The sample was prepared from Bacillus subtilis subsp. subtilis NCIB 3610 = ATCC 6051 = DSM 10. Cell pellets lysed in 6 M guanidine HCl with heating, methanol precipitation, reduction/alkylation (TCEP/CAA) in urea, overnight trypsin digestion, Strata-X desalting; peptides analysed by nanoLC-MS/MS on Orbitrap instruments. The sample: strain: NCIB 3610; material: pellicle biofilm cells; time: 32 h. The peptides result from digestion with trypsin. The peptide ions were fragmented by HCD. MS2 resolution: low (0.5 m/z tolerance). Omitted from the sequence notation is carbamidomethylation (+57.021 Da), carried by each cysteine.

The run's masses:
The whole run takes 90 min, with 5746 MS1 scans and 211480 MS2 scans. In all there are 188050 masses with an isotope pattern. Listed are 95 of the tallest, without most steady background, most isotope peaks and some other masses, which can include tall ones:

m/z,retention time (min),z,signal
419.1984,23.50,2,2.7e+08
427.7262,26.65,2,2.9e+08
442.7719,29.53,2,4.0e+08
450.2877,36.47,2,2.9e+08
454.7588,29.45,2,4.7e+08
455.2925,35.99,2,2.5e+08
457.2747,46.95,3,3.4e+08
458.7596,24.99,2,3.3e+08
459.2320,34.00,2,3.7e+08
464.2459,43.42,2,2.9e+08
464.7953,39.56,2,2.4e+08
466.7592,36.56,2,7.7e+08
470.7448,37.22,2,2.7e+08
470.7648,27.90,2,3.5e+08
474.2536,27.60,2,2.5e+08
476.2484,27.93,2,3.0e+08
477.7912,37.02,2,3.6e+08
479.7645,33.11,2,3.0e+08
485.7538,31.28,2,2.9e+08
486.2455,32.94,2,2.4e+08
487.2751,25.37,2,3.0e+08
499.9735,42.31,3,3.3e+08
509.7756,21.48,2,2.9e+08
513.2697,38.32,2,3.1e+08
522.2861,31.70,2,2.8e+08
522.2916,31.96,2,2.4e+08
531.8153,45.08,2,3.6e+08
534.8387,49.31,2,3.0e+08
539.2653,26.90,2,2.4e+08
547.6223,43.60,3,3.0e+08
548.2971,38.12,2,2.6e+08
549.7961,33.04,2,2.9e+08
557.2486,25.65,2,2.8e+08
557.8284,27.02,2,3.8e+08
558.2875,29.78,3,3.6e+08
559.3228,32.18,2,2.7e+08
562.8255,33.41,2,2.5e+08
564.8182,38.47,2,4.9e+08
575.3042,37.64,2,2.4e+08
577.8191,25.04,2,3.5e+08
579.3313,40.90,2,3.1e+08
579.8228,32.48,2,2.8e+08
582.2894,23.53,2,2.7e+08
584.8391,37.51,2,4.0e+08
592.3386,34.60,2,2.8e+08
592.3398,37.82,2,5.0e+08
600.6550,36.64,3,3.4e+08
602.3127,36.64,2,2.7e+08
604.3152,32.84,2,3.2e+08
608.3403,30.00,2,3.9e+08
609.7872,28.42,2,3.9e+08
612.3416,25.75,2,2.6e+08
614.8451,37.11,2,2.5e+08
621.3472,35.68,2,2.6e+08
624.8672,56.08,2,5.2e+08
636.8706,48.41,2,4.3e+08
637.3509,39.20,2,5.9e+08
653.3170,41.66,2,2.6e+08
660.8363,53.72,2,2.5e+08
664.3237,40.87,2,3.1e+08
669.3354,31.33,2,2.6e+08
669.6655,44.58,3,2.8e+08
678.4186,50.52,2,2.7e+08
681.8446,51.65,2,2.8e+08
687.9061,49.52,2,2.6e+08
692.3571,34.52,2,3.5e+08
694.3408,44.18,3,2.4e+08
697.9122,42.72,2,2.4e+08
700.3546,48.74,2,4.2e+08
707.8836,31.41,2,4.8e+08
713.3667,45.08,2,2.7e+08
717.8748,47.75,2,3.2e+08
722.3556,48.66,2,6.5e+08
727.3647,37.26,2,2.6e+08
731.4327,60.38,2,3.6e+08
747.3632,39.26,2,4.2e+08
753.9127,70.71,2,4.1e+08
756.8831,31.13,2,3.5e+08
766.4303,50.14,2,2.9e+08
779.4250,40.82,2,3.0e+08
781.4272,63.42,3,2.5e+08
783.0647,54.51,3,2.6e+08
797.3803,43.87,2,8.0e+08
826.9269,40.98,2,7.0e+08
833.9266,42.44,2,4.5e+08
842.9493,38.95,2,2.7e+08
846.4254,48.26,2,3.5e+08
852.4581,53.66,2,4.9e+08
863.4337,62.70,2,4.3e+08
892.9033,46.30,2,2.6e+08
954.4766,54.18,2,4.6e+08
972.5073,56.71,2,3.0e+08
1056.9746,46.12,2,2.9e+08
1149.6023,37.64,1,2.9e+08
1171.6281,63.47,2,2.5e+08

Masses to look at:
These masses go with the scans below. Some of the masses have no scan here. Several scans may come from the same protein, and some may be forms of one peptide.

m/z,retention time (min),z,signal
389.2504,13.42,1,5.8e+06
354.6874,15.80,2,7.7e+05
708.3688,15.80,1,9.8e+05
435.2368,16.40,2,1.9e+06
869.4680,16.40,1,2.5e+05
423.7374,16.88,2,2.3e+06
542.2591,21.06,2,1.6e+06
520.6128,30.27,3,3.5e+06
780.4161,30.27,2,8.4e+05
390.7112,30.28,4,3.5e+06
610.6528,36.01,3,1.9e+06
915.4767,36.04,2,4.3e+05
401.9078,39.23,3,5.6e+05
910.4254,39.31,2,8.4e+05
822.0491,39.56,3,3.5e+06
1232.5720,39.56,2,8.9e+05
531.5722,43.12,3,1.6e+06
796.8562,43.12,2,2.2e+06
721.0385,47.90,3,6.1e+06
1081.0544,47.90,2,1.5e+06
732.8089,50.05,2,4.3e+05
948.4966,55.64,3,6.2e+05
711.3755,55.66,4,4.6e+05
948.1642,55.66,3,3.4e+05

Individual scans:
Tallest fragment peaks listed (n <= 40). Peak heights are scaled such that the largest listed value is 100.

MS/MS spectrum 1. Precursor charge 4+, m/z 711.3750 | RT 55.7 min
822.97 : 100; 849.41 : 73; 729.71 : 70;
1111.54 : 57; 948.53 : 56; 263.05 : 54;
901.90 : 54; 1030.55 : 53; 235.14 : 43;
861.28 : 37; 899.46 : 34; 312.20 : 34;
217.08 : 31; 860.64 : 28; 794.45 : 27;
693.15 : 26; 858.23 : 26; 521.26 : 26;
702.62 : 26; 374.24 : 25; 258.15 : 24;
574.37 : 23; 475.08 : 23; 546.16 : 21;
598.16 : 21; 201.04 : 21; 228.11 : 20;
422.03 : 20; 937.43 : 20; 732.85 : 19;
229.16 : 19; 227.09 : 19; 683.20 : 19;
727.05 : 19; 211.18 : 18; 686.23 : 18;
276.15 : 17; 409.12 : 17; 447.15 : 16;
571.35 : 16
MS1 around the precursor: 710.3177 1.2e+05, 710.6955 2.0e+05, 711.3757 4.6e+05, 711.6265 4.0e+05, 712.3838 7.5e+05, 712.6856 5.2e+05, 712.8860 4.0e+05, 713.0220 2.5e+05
Fragment matches:
| m/z | ion |
|---|---|
| 422.03 | y3 +FQK |
| 521.26 | y4 +V |
| 729.71 | y12++ |
| 858.23 | y15++ +AGE |
| 901.90 | y16++ +S |
| 861.28 | y24+++ |
| 263.05 | b2 +FD |
| 258.15 | y2-NH3 |
| 235.14 | a2 |
| 732.85 | b15-H2O++ or y20+++ |
| 899.46 | y25+++ or b25+++ |
Peptide matches:
  FDLSALHSAVSAGEPLNREVIDVFQK - 0.90
Protein: Uncharacterized acyl--CoA ligase YtcI (ytcI, C0SPB0)

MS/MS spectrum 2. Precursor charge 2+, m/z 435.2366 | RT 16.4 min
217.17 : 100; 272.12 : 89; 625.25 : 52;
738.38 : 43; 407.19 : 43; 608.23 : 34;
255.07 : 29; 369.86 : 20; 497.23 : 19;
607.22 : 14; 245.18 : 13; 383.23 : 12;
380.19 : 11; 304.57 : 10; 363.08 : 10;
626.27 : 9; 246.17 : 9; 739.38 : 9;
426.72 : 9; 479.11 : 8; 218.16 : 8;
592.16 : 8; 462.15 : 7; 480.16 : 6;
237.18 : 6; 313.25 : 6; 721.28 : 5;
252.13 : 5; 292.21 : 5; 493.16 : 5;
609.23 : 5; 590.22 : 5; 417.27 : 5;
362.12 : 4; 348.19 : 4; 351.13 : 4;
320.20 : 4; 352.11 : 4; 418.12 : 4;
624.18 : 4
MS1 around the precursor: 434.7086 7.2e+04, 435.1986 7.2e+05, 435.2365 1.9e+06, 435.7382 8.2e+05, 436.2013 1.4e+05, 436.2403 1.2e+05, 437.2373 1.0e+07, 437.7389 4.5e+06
Fragment matches:
| m/z | ion |
|---|---|
| 246.17 | y2 +VK |
| 383.23 | y3 +H |
| 497.23 | y4 +N |
| 625.25 | y5 +Q |
| 738.38 | y6 +L |
| 369.86 | y6++ |
| 245.18 | b2 +ML |
| 624.18 | b5 +QNH |
| 721.28 | y6-NH3 |
| 607.22 | b5-NH3 |
| 217.17 | a2 |
| 626.27 | y5 isotope |
| 739.38 | y6 isotope |
Peptide matches:
  MLQNHVK - 0.99
Protein: Uncharacterized acyl--CoA ligase YtcI (ytcI, C0SPB0)

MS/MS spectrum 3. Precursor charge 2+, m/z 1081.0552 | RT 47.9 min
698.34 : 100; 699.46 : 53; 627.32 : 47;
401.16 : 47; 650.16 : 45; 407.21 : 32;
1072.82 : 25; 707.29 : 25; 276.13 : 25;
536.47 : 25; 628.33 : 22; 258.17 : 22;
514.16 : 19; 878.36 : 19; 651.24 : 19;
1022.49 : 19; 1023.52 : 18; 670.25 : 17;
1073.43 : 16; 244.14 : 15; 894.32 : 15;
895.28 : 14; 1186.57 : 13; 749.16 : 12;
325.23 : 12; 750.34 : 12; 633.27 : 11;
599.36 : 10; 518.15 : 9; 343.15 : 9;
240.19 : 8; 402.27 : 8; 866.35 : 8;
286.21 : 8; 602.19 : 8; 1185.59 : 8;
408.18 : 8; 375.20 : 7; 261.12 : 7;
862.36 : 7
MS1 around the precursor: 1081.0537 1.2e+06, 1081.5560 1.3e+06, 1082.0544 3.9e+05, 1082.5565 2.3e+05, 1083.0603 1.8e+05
Fragment matches:
| m/z | ion |
|---|---|
| 276.13 | y2 +EK |
| 407.21 | y3 +M |
| 650.16 | y5 +NE |
| 862.36 | y7 +LV |
| 286.21 | b2 +RE |
| 401.16 | b3 +D |
| 514.16 | b4 +L |
| 627.32 | b5 +I |
| 698.34 | b6 +A |
| 1022.49 | b9 +PVQ |
| 1185.59 | b10 +Y |
| 518.15 | y4-H2O |
| 633.27 | y5-NH3 |
| 258.17 | a2 |
| 599.36 | a5 |
| 866.35 | a8 |
| 402.27 | b3 isotope |
| 408.18 | y3 isotope |
| 628.33 | b5 isotope |
| 651.24 | y5 isotope |
| 699.46 | b6 isotope |
Peptide matches:
  REDLIAPVQYNLVNEMEK - 0.99
Protein: Uncharacterized acyl--CoA ligase YtcI (ytcI, C0SPB0)

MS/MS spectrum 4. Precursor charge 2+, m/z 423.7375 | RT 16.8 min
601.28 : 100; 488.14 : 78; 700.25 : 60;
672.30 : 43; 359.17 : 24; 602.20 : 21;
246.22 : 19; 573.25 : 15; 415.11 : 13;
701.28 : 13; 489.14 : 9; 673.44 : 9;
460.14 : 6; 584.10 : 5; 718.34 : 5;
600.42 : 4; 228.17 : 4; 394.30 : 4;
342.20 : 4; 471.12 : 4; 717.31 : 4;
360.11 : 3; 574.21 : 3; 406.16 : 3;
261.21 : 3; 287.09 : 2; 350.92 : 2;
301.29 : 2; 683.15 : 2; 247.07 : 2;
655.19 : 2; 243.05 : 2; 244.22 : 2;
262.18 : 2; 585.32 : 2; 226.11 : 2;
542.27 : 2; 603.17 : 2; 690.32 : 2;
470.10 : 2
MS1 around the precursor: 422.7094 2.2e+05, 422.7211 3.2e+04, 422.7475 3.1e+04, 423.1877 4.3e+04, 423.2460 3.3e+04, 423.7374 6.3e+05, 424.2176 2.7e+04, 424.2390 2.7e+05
Fragment matches:
| m/z | ion |
|---|---|
| 246.22 | y2 +VK |
| 601.28 | b5 |
| 700.25 | b6 +V |
| 228.17 | y2-H2O |
| 226.11 | b2-H2O |
| 471.12 | b4-NH3 |
| 460.14 | a4 |
| 573.25 | a5 |
| 359.17 | y3 or b3 |
| 488.14 | b4 or y4 |
| 672.30 | a6 or y6-H2O |
| 602.20 | b5 isotope |
| 701.28 | b6 isotope |
Peptide matches:
  RSDELVK - 0.99
Protein: Uncharacterized acyl--CoA ligase YtcI (ytcI, C0SPB0)

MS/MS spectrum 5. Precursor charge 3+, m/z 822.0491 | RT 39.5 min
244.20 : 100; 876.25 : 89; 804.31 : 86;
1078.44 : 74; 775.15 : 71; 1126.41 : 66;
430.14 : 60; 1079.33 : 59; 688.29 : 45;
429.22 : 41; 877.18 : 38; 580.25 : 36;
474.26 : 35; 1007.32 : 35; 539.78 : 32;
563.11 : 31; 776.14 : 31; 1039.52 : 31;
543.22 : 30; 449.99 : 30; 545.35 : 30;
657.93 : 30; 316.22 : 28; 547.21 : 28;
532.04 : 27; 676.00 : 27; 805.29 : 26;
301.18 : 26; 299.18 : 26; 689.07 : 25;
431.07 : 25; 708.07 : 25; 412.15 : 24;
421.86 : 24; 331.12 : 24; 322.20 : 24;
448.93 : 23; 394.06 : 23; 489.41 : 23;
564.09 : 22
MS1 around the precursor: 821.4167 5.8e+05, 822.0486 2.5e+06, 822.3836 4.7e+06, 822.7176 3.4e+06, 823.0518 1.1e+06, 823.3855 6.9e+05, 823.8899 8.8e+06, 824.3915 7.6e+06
Fragment matches:
| m/z | ion |
|---|---|
| 244.20 | y2 +PK |
| 429.22 | y4 +GQ |
| 316.22 | y6++ +TT |
| 688.29 | y7 +G |
| 775.15 | y8 +S |
| 1039.52 | y10 +YT |
| 1126.41 | y11 +S |
| 1007.32 | b9 |
| 1078.44 | b10 +A |
| 539.78 | b10++ |
| 412.15 | y4-NH3 |
| 876.25 | y9 or b8 |
| 776.14 | y8 isotope |
| 1079.33 | b10 isotope |
Peptide matches:
  TADTTRDDMAFLSYTSGTTGQPK - 0.90
Protein: Uncharacterized acyl--CoA ligase YtcI (ytcI, C0SPB0)

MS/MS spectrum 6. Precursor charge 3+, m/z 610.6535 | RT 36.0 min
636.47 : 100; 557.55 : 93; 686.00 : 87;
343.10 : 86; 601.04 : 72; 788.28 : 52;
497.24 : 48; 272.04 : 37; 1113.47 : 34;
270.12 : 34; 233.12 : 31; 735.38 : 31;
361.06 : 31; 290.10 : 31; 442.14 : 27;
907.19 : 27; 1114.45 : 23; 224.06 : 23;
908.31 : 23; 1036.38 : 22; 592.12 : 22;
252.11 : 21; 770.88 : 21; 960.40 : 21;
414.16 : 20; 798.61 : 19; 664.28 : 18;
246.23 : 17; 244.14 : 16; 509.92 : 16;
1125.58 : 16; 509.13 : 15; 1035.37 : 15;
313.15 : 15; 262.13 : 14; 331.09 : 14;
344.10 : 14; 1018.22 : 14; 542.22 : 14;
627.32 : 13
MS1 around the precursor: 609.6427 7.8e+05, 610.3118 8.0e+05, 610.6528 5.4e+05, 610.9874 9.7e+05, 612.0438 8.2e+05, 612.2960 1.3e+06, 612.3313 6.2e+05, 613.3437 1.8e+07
Fragment matches:
| m/z | ion |
|---|---|
| 246.23 | y2 +VK |
| 252.11 | y5++ +GSI |
| 509.13 | y9++ |
| 1113.47 | y10 +P |
| 557.55 | y10++ |
| 601.04 | y11++ +S |
| 636.47 | y12++ +A |
| 686.00 | y13++ +V |
| 735.38 | y14++ +V |
| 770.88 | y15++ +A |
| 290.10 | b2 +EC |
| 361.06 | b3 +A |
| 664.28 | b12++ |
| 627.32 | y12-H2O++ |
| 272.04 | b2-H2O |
| 343.10 | b3-H2O |
| 262.13 | a2 |
| 442.14 | b4-H2O or y8-H2O++ |
| 1114.45 | y10 isotope |
Peptide matches:
  ECAVVASPDEIRGSIVK - 0.99
Protein: Uncharacterized acyl--CoA ligase YtcI (ytcI, C0SPB0)

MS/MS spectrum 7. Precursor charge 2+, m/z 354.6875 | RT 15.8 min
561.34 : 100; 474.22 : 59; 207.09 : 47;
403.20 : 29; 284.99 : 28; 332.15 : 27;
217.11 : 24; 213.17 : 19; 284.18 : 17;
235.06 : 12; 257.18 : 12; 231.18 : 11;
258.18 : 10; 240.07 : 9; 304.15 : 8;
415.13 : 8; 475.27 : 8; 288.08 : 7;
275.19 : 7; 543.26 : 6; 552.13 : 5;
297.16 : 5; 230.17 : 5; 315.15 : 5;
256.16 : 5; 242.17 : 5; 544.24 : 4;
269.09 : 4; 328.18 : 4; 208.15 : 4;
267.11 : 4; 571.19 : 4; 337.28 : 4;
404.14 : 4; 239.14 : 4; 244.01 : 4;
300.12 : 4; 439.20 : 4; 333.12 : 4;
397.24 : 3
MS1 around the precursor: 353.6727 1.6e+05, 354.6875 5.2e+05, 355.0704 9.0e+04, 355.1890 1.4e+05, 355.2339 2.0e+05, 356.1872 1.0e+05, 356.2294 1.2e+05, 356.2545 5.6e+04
Fragment matches:
| m/z | ion |
|---|---|
| 275.19 | y2 +QK |
| 332.15 | y3 +G |
| 403.20 | y4 +A |
| 474.22 | y5 +A |
| 561.34 | y6 +S |
| 235.06 | b2 +FS |
| 257.18 | y2-H2O |
| 315.15 | y3-NH3 |
| 543.26 | y6-H2O |
| 217.11 | b2-H2O |
| 288.08 | b3-H2O |
| 207.09 | a2 |
| 404.14 | y4 isotope |
| 475.27 | y5 isotope |
Peptide matches:
  FSAAGQK - 0.99
Protein: Uncharacterized acyl--CoA ligase YtcI (ytcI, C0SPB0)

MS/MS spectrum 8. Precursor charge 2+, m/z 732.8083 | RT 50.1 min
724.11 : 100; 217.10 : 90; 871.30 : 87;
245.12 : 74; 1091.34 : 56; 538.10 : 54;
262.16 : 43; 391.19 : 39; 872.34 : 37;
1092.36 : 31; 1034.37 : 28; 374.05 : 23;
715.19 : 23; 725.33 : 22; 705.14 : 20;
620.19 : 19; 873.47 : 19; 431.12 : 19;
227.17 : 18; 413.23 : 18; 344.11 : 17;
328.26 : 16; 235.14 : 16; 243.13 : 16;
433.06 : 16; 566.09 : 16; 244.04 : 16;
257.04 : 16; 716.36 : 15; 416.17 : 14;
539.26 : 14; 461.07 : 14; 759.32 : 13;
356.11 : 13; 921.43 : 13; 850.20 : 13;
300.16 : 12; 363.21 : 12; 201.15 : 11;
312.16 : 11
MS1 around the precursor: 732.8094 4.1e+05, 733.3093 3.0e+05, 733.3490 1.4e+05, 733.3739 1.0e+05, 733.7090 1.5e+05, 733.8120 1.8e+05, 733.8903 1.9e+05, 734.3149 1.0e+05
Fragment matches:
| m/z | ion |
|---|---|
| 262.16 | y2 +SR |
| 391.19 | y3 +E |
| 538.10 | y4 +F |
| 871.30 | y6 +FW |
| 1034.37 | y7 +Y |
| 1091.34 | y8 +G |
| 245.12 | b2 +DE |
| 374.05 | b3 +E |
| 431.12 | b4 +G |
| 227.17 | b2-H2O |
| 356.11 | b3-H2O |
| 413.23 | b4-H2O |
| 217.10 | a2 |
| 566.09 | a5 |
| 539.26 | y4 isotope |
| 872.34 | y6 isotope |
| 1092.36 | y8 isotope |
Peptide matches:
  DEEGYFWFESR - 0.99
Protein: Uncharacterized acyl--CoA ligase YtcI (ytcI, C0SPB0)

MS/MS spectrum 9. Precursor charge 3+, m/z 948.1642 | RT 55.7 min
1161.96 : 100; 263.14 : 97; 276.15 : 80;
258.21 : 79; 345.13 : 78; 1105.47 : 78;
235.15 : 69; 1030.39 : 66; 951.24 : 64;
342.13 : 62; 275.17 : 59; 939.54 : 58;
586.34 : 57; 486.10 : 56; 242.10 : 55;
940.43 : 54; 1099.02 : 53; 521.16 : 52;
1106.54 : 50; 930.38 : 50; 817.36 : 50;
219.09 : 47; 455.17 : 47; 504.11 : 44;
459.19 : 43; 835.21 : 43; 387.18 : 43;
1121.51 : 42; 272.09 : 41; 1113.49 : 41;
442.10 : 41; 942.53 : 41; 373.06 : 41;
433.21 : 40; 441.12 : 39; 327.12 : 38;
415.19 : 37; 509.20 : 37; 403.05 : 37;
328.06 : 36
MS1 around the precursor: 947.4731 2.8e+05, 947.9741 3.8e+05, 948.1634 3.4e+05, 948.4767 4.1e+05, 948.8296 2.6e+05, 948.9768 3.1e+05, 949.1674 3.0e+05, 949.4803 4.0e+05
Fragment matches:
| m/z | ion |
|---|---|
| 275.17 | y2 +QK |
| 951.24 | y17++ |
| 1030.39 | y19++ +SA |
| 1099.02 | y20++ +H |
| 263.14 | b2 +FD |
| 1161.96 | b22++ |
| 235.15 | a2 |
Peptide matches:
  FDLSALHSAVSAGEPLNREVIDVFQK - 0.60
  none of these - 0.40
Protein: Uncharacterized acyl--CoA ligase YtcI (ytcI, C0SPB0), if the peptide is right

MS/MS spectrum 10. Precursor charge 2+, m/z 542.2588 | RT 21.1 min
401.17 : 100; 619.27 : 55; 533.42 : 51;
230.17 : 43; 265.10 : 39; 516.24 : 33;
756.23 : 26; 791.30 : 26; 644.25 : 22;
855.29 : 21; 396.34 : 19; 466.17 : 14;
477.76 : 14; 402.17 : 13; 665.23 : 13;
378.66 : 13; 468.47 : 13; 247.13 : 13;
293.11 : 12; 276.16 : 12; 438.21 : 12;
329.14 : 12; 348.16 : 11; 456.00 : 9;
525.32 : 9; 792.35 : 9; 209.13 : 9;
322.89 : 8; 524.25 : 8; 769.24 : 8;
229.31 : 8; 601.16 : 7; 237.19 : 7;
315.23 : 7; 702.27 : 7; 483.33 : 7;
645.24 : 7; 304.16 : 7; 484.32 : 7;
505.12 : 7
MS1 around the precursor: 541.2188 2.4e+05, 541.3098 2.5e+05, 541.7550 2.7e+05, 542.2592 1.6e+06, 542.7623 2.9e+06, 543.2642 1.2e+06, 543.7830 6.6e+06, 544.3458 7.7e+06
Fragment matches:
| m/z | ion |
|---|---|
| 304.16 | y2 +ER |
| 401.17 | y3 +P |
| 516.24 | y4 +D |
| 644.25 | y5 +K |
| 322.89 | y5++ |
| 791.30 | y6 +F |
| 396.34 | y6++ |
| 477.76 | y7++ +Y |
| 293.11 | b2 +EY |
| 665.23 | b5-H2O |
| 265.10 | a2 |
| 533.42 | parent-H2O++ |
| 402.17 | y3 isotope |
| 645.24 | y5 isotope |
| 792.35 | y6 isotope |
Peptide matches:
  EYFKDPER - 0.99
Protein: Uncharacterized acyl--CoA ligase YtcI (ytcI, C0SPB0)

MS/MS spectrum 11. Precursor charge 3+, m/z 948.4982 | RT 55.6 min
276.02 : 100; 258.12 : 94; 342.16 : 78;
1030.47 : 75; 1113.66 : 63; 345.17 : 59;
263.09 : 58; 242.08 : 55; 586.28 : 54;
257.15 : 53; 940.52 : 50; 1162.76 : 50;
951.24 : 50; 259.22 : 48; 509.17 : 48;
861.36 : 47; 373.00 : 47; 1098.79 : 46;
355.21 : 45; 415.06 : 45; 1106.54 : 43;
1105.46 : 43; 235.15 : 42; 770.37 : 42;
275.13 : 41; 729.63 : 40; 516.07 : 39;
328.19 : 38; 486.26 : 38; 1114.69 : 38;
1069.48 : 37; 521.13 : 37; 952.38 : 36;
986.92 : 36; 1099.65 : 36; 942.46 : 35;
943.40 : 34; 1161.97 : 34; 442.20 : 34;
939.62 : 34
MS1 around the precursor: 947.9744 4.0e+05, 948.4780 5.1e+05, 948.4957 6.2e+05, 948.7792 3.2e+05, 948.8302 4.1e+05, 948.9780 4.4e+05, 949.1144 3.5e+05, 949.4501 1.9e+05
Fragment matches:
| m/z | ion |
|---|---|
| 275.13 | y2 +QK |
| 951.24 | y17++ |
| 986.92 | y18++ +A |
| 1030.47 | y19++ +S |
| 1098.79 | y20++ +H |
| 263.09 | b2 +FD |
| 1161.97 | b22++ |
| 257.15 | y2-H2O |
| 235.15 | a2 |
Peptide matches:
  FDLSALHSAVSAGEPLNREVIDVFQK isolated at M+1 - 0.80
  FDLSALHSAVSAGEPLN(deam)REVIDVFQK - 0.10
Protein: Uncharacterized acyl--CoA ligase YtcI (ytcI, C0SPB0)

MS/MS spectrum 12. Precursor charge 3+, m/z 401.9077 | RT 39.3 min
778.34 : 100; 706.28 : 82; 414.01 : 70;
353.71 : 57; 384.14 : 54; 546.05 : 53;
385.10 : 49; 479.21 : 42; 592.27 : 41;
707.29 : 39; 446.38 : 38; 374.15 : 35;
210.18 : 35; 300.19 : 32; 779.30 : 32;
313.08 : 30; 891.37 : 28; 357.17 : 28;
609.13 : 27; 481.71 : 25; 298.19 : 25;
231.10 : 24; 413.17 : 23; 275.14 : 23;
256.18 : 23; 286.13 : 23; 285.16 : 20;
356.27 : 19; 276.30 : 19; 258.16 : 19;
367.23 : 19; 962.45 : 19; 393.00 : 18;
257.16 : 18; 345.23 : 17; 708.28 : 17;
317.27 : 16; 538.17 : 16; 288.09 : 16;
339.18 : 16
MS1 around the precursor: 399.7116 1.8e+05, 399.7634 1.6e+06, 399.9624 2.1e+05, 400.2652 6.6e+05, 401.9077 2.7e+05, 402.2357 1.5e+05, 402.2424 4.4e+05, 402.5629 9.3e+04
Fragment matches:
| m/z | ion |
|---|---|
| 275.14 | y2 +KK |
| 479.21 | y4 +GF |
| 592.27 | y5 +L |
| 778.34 | y7 +AD |
| 891.37 | y8 +L |
| 446.38 | y8++ |
| 962.45 | y9 +A |
| 481.71 | y9++ |
| 546.05 | y11++ +GA |
| 313.08 | b4 |
| 258.16 | y2-NH3 |
| 345.23 | y6-H2O++ or y10+++ |
| 779.30 | y7 isotope |
Peptide matches:
  IGAALADLGFKK - 0.99
Protein: Uncharacterized acyl--CoA ligase YtcI (ytcI, C0SPB0)

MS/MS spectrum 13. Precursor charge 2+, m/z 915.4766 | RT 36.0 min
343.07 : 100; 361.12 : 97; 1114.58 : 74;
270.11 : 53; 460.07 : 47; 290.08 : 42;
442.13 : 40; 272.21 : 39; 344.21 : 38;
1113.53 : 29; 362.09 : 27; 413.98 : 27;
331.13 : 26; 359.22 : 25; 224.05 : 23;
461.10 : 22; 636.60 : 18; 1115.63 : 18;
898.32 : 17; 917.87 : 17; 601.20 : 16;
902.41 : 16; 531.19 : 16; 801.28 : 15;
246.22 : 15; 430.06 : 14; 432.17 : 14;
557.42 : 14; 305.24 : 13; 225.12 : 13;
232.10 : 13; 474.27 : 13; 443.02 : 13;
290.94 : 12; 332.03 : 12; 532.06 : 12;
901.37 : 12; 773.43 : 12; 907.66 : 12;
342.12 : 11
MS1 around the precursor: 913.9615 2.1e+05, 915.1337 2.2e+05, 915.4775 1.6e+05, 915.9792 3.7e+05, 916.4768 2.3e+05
The same neutral mass as scan 6, at another charge and at about the same time. Shared peaks include scan 6's b2, b3, y2, y10, y10++ and y12++.
Fragment matches:
| m/z | ion |
|---|---|
| 246.22 | y2 +VK |
| 359.22 | y3 +I |
| 1113.53 | y10 |
| 557.42 | y10++ |
| 636.60 | y12++ +AS |
| 290.08 | b2 +EC |
| 361.12 | b3 +A |
| 460.07 | b4 +V |
| 343.07 | b3-H2O |
| 442.13 | b4-H2O |
| 432.17 | a4 |
| 531.19 | a5 |
| 901.37 | a9 or y8 |
| 362.09 | b3 isotope |
| 443.02 | b4-H2O isotope |
Peptide matches:
  ECAVVASPDEIRGSIVK - 0.99
Protein: Uncharacterized acyl--CoA ligase YtcI (ytcI, C0SPB0)

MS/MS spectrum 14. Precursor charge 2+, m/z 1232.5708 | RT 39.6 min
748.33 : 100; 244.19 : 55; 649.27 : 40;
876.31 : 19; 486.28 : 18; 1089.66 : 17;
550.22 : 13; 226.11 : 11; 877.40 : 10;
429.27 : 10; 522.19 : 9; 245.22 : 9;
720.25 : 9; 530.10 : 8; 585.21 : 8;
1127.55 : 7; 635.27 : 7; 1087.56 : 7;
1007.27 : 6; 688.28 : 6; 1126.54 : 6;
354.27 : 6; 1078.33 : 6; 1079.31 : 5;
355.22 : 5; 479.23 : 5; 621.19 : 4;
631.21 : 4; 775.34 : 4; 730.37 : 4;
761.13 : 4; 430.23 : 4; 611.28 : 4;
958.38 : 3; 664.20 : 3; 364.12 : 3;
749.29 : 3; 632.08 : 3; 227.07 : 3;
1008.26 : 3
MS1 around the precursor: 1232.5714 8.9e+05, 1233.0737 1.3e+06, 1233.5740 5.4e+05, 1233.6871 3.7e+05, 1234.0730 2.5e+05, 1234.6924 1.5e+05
The same neutral mass as scan 5, at another charge and at about the same time. Shared peaks include scan 5's b9, b10, y2, y4, y7, y8 and y11.
Fragment matches:
| m/z | ion |
|---|---|
| 244.19 | y2 +PK |
| 429.27 | y4 +GQ |
| 530.10 | y5 +T |
| 631.21 | y6 +T |
| 688.28 | y7 +G |
| 775.34 | y8 +S |
| 1126.54 | y11 +SYT |
| 761.13 | b7 |
| 1007.27 | b9 +DM |
| 1078.33 | b10 +A |
| 226.11 | y2-H2O |
| 354.27 | y3-H2O |
| 720.25 | y14-H2O++ |
| 876.31 | b8 or y9 |
| 430.23 | y4 isotope |
| 1008.26 | b9 isotope |
Peptide matches:
  TADTTRDDMAFLSYTSGTTGQPK - 0.99
Protein: Uncharacterized acyl--CoA ligase YtcI (ytcI, C0SPB0)

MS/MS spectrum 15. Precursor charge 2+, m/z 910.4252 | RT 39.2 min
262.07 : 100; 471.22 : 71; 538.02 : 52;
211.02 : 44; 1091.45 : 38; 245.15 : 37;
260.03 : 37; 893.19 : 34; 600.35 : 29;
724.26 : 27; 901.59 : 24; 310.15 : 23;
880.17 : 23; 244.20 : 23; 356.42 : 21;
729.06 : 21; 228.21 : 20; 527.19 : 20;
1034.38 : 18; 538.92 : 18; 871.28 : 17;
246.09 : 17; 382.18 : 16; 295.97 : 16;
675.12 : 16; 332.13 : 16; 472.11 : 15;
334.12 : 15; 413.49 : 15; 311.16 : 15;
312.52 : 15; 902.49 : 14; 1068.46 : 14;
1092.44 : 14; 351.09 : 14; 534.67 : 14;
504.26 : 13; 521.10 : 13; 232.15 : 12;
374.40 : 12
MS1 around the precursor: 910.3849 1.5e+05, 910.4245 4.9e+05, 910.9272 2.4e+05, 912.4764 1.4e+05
Against scan 8, this peptide measures about 355.23 Da heavier. Recurring here: scan 8's y2, y4, y6, y7 and y8. Moved by the same mass: scan 8's b2 to 600.35 (b5 here), b3 to 729.06 (b6 here).
Fragment matches:
| m/z | ion |
|---|---|
| 262.07 | y2 +SR |
| 538.02 | y4 +FE |
| 724.26 | y5 +W |
| 871.28 | y6 +F |
| 1034.38 | y7 +Y |
| 1091.45 | y8 +G |
| 675.12 | y10++ +EE |
| 228.21 | b2 +AR |
| 471.22 | b4 +KD |
| 600.35 | b5 +E |
| 729.06 | b6 +E |
| 521.10 | y4-NH3 |
| 211.02 | b2-NH3 |
| 1068.46 | a9 |
| 901.59 | parent-H2O++ |
| 472.11 | b4 isotope |
| 538.92 | y4 isotope |
| 1092.44 | y8 isotope |
Peptide matches:
  ARKDEEGYFWFESR - 0.99
Protein: Uncharacterized acyl--CoA ligase YtcI (ytcI, C0SPB0)

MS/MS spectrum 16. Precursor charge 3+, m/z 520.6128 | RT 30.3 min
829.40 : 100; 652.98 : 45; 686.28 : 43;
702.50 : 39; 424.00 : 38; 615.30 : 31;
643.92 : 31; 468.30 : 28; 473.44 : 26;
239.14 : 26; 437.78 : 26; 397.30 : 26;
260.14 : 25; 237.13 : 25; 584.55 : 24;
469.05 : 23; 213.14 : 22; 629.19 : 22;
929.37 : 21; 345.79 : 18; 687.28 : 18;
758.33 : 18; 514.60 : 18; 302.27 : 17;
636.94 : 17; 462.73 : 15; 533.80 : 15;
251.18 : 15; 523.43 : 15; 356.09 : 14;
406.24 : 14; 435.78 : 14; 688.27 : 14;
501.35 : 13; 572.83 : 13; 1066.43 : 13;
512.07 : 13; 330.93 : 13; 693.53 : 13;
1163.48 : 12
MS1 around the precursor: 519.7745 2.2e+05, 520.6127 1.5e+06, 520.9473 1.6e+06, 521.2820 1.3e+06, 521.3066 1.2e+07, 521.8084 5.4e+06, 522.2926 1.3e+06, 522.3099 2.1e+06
Fragment matches:
| m/z | ion |
|---|---|
| 260.14 | y2 +LK |
| 397.30 | y3 +H |
| 468.30 | y4 +A |
| 615.30 | y5 +F |
| 686.28 | y6 +A |
| 929.37 | y8 +GW |
| 1066.43 | y9 +H |
| 533.80 | y9++ |
| 584.55 | y10++ +T |
| 652.98 | y11++ +H |
| 435.78 | y11+++ |
| 702.50 | y12++ +V |
| 437.78 | b8++ |
| 473.44 | b9++ +A |
| 1163.48 | b11 +FA |
| 643.92 | y11-H2O++ |
| 693.53 | y12-H2O++ |
| 514.60 | parent-H2O+++ |
| 687.28 | y6 isotope |
Peptide matches:
  GVVHTHGWAFAHLK - 0.99
Protein: Uncharacterized acyl--CoA ligase YtcI (ytcI, C0SPB0)

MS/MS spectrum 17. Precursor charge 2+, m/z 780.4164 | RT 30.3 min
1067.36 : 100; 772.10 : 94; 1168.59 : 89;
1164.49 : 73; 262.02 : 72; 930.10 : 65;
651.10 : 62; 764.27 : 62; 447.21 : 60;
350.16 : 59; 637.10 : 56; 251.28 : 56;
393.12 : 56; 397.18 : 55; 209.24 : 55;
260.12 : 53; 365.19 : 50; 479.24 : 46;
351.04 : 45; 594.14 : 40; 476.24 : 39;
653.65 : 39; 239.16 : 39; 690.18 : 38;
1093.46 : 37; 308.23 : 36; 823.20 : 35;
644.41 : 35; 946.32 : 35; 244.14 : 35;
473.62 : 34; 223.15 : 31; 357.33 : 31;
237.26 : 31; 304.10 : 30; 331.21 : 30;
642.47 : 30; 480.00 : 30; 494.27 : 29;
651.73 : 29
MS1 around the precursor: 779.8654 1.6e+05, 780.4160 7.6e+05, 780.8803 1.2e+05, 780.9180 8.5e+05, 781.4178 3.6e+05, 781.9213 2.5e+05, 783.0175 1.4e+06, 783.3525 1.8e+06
Fragment matches:
| m/z | ion |
|---|---|
| 260.12 | y2 +LK |
| 397.18 | y3 +H |
| 393.12 | b4 |
| 494.27 | b5 +T |
| 476.24 | b5-H2O |
Peptide matches:
  GVVHTHGWAFAHLK - 0.90
Protein: Uncharacterized acyl--CoA ligase YtcI (ytcI, C0SPB0)

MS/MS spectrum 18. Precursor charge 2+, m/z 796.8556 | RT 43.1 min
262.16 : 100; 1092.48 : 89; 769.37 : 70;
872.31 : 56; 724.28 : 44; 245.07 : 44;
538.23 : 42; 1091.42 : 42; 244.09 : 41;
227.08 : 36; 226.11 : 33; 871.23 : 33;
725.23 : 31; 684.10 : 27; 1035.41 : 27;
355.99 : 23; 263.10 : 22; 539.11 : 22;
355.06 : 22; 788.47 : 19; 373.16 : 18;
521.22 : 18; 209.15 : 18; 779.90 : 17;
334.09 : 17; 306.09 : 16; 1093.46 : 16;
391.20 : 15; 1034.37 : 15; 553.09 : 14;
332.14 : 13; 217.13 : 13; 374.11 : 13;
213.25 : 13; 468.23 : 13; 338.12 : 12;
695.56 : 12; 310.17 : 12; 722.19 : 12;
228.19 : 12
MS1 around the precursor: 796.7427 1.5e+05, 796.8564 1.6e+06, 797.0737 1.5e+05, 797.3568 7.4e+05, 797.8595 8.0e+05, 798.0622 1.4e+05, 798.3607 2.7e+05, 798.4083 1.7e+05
Compared with scan 8, the neutral mass is about 128.09 Da heavier. Recurring here: scan 8's y2, y3, y4, y6, y7 and y8. Moved by the same mass: scan 8's b2 to 373.16 (b3 here).
Fragment matches:
| m/z | ion |
|---|---|
| 262.16 | y2 +SR |
| 391.20 | y3 +E |
| 538.23 | y4 +F |
| 724.28 | y5 +W |
| 871.23 | y6 +F |
| 1034.37 | y7 +Y |
| 1091.42 | y8 +G |
| 244.09 | b2 +KD |
| 373.16 | b3 +E |
| 722.19 | b6 +EGY |
| 245.07 | y2-NH3 |
| 521.22 | y4-NH3 |
| 226.11 | b2-H2O |
| 227.08 | b2-NH3 |
| 355.06 | b3-H2O |
| 355.99 | b3-NH3 |
Peptide matches:
  KDEEGYFWFESR - 0.99
Protein: Uncharacterized acyl--CoA ligase YtcI (ytcI, C0SPB0)

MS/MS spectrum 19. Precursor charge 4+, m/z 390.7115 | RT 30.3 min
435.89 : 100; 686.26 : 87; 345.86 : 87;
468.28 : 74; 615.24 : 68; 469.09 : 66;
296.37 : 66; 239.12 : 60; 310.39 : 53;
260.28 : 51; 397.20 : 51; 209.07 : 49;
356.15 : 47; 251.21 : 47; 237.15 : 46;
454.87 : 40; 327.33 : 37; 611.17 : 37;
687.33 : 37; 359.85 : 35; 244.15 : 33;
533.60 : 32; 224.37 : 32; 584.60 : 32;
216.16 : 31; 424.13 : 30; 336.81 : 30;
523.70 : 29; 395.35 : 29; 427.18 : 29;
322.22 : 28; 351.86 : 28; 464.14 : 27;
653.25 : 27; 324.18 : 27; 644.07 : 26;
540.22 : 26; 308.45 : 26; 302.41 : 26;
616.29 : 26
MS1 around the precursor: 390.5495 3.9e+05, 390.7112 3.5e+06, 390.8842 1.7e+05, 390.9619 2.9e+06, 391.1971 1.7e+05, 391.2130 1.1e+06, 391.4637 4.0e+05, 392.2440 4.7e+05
The same neutral mass as scan 16, in a different charge state and at about the same time. The peaks in common include that scan's y2, y3, y4, y5, y6, y9++, y10++ and y11++.
Fragment matches:
| m/z | ion |
|---|---|
| 260.28 | y2 +LK |
| 397.20 | y3 +H |
| 468.28 | y4 +A |
| 615.24 | y5 +F |
| 308.45 | y5++ |
| 686.26 | y6 +A |
| 533.60 | y9++ +HGW |
| 584.60 | y10++ +T |
| 653.25 | y11++ +H |
| 464.14 | b9-H2O++ |
| 616.29 | y5 isotope |
| 687.33 | y6 isotope |
Peptide matches:
  GVVHTHGWAFAHLK - 0.99
Protein: Uncharacterized acyl--CoA ligase YtcI (ytcI, C0SPB0)

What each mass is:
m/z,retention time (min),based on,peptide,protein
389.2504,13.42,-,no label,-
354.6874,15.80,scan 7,FSAAGQK,ytcI
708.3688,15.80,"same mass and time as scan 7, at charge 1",FSAAGQK,ytcI
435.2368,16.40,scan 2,MLQNHVK,ytcI
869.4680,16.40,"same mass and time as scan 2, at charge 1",MLQNHVK,ytcI
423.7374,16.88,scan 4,RSDELVK,ytcI
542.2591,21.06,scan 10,EYFKDPER,ytcI
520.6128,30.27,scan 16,GVVHTHGWAFAHLK,ytcI
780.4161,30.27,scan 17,GVVHTHGWAFAHLK,ytcI
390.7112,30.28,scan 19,GVVHTHGWAFAHLK,ytcI
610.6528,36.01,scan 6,ECAVVASPDEIRGSIVK,ytcI
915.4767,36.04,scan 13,ECAVVASPDEIRGSIVK,ytcI
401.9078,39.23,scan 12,IGAALADLGFKK,ytcI
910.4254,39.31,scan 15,ARKDEEGYFWFESR,ytcI
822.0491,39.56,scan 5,TADTTRDDMAFLSYTSGTTGQPK,ytcI
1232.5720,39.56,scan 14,TADTTRDDMAFLSYTSGTTGQPK,ytcI
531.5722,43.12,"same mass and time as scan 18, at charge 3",KDEEGYFWFESR,ytcI
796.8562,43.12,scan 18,KDEEGYFWFESR,ytcI
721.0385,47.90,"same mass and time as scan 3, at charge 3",REDLIAPVQYNLVNEMEK,ytcI
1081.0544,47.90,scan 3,REDLIAPVQYNLVNEMEK,ytcI
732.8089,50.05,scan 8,DEEGYFWFESR,ytcI
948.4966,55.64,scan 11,FDLSALHSAVSAGEPLNREVIDVFQK isolated at M+1 (uncertain),ytcI
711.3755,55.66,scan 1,FDLSALHSAVSAGEPLNREVIDVFQK,ytcI
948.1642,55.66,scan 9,FDLSALHSAVSAGEPLNREVIDVFQK (uncertain),"ytcI, if the peptide is right"

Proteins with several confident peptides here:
- Scans 1, 2, 3, 4, 5, 6, 7, 8, 10, 11, 12, 13, 14, 15, 16, 17, 18 and 19: 13 peptides of Uncharacterized acyl--CoA ligase YtcI (ytcI, C0SPB0). These scans cover residues 4-28, 55-66, 164-200, 284-309, 380-387, 403-416, 445-461 and 472-485 of its 529 residues. Scan 9 may belong here too.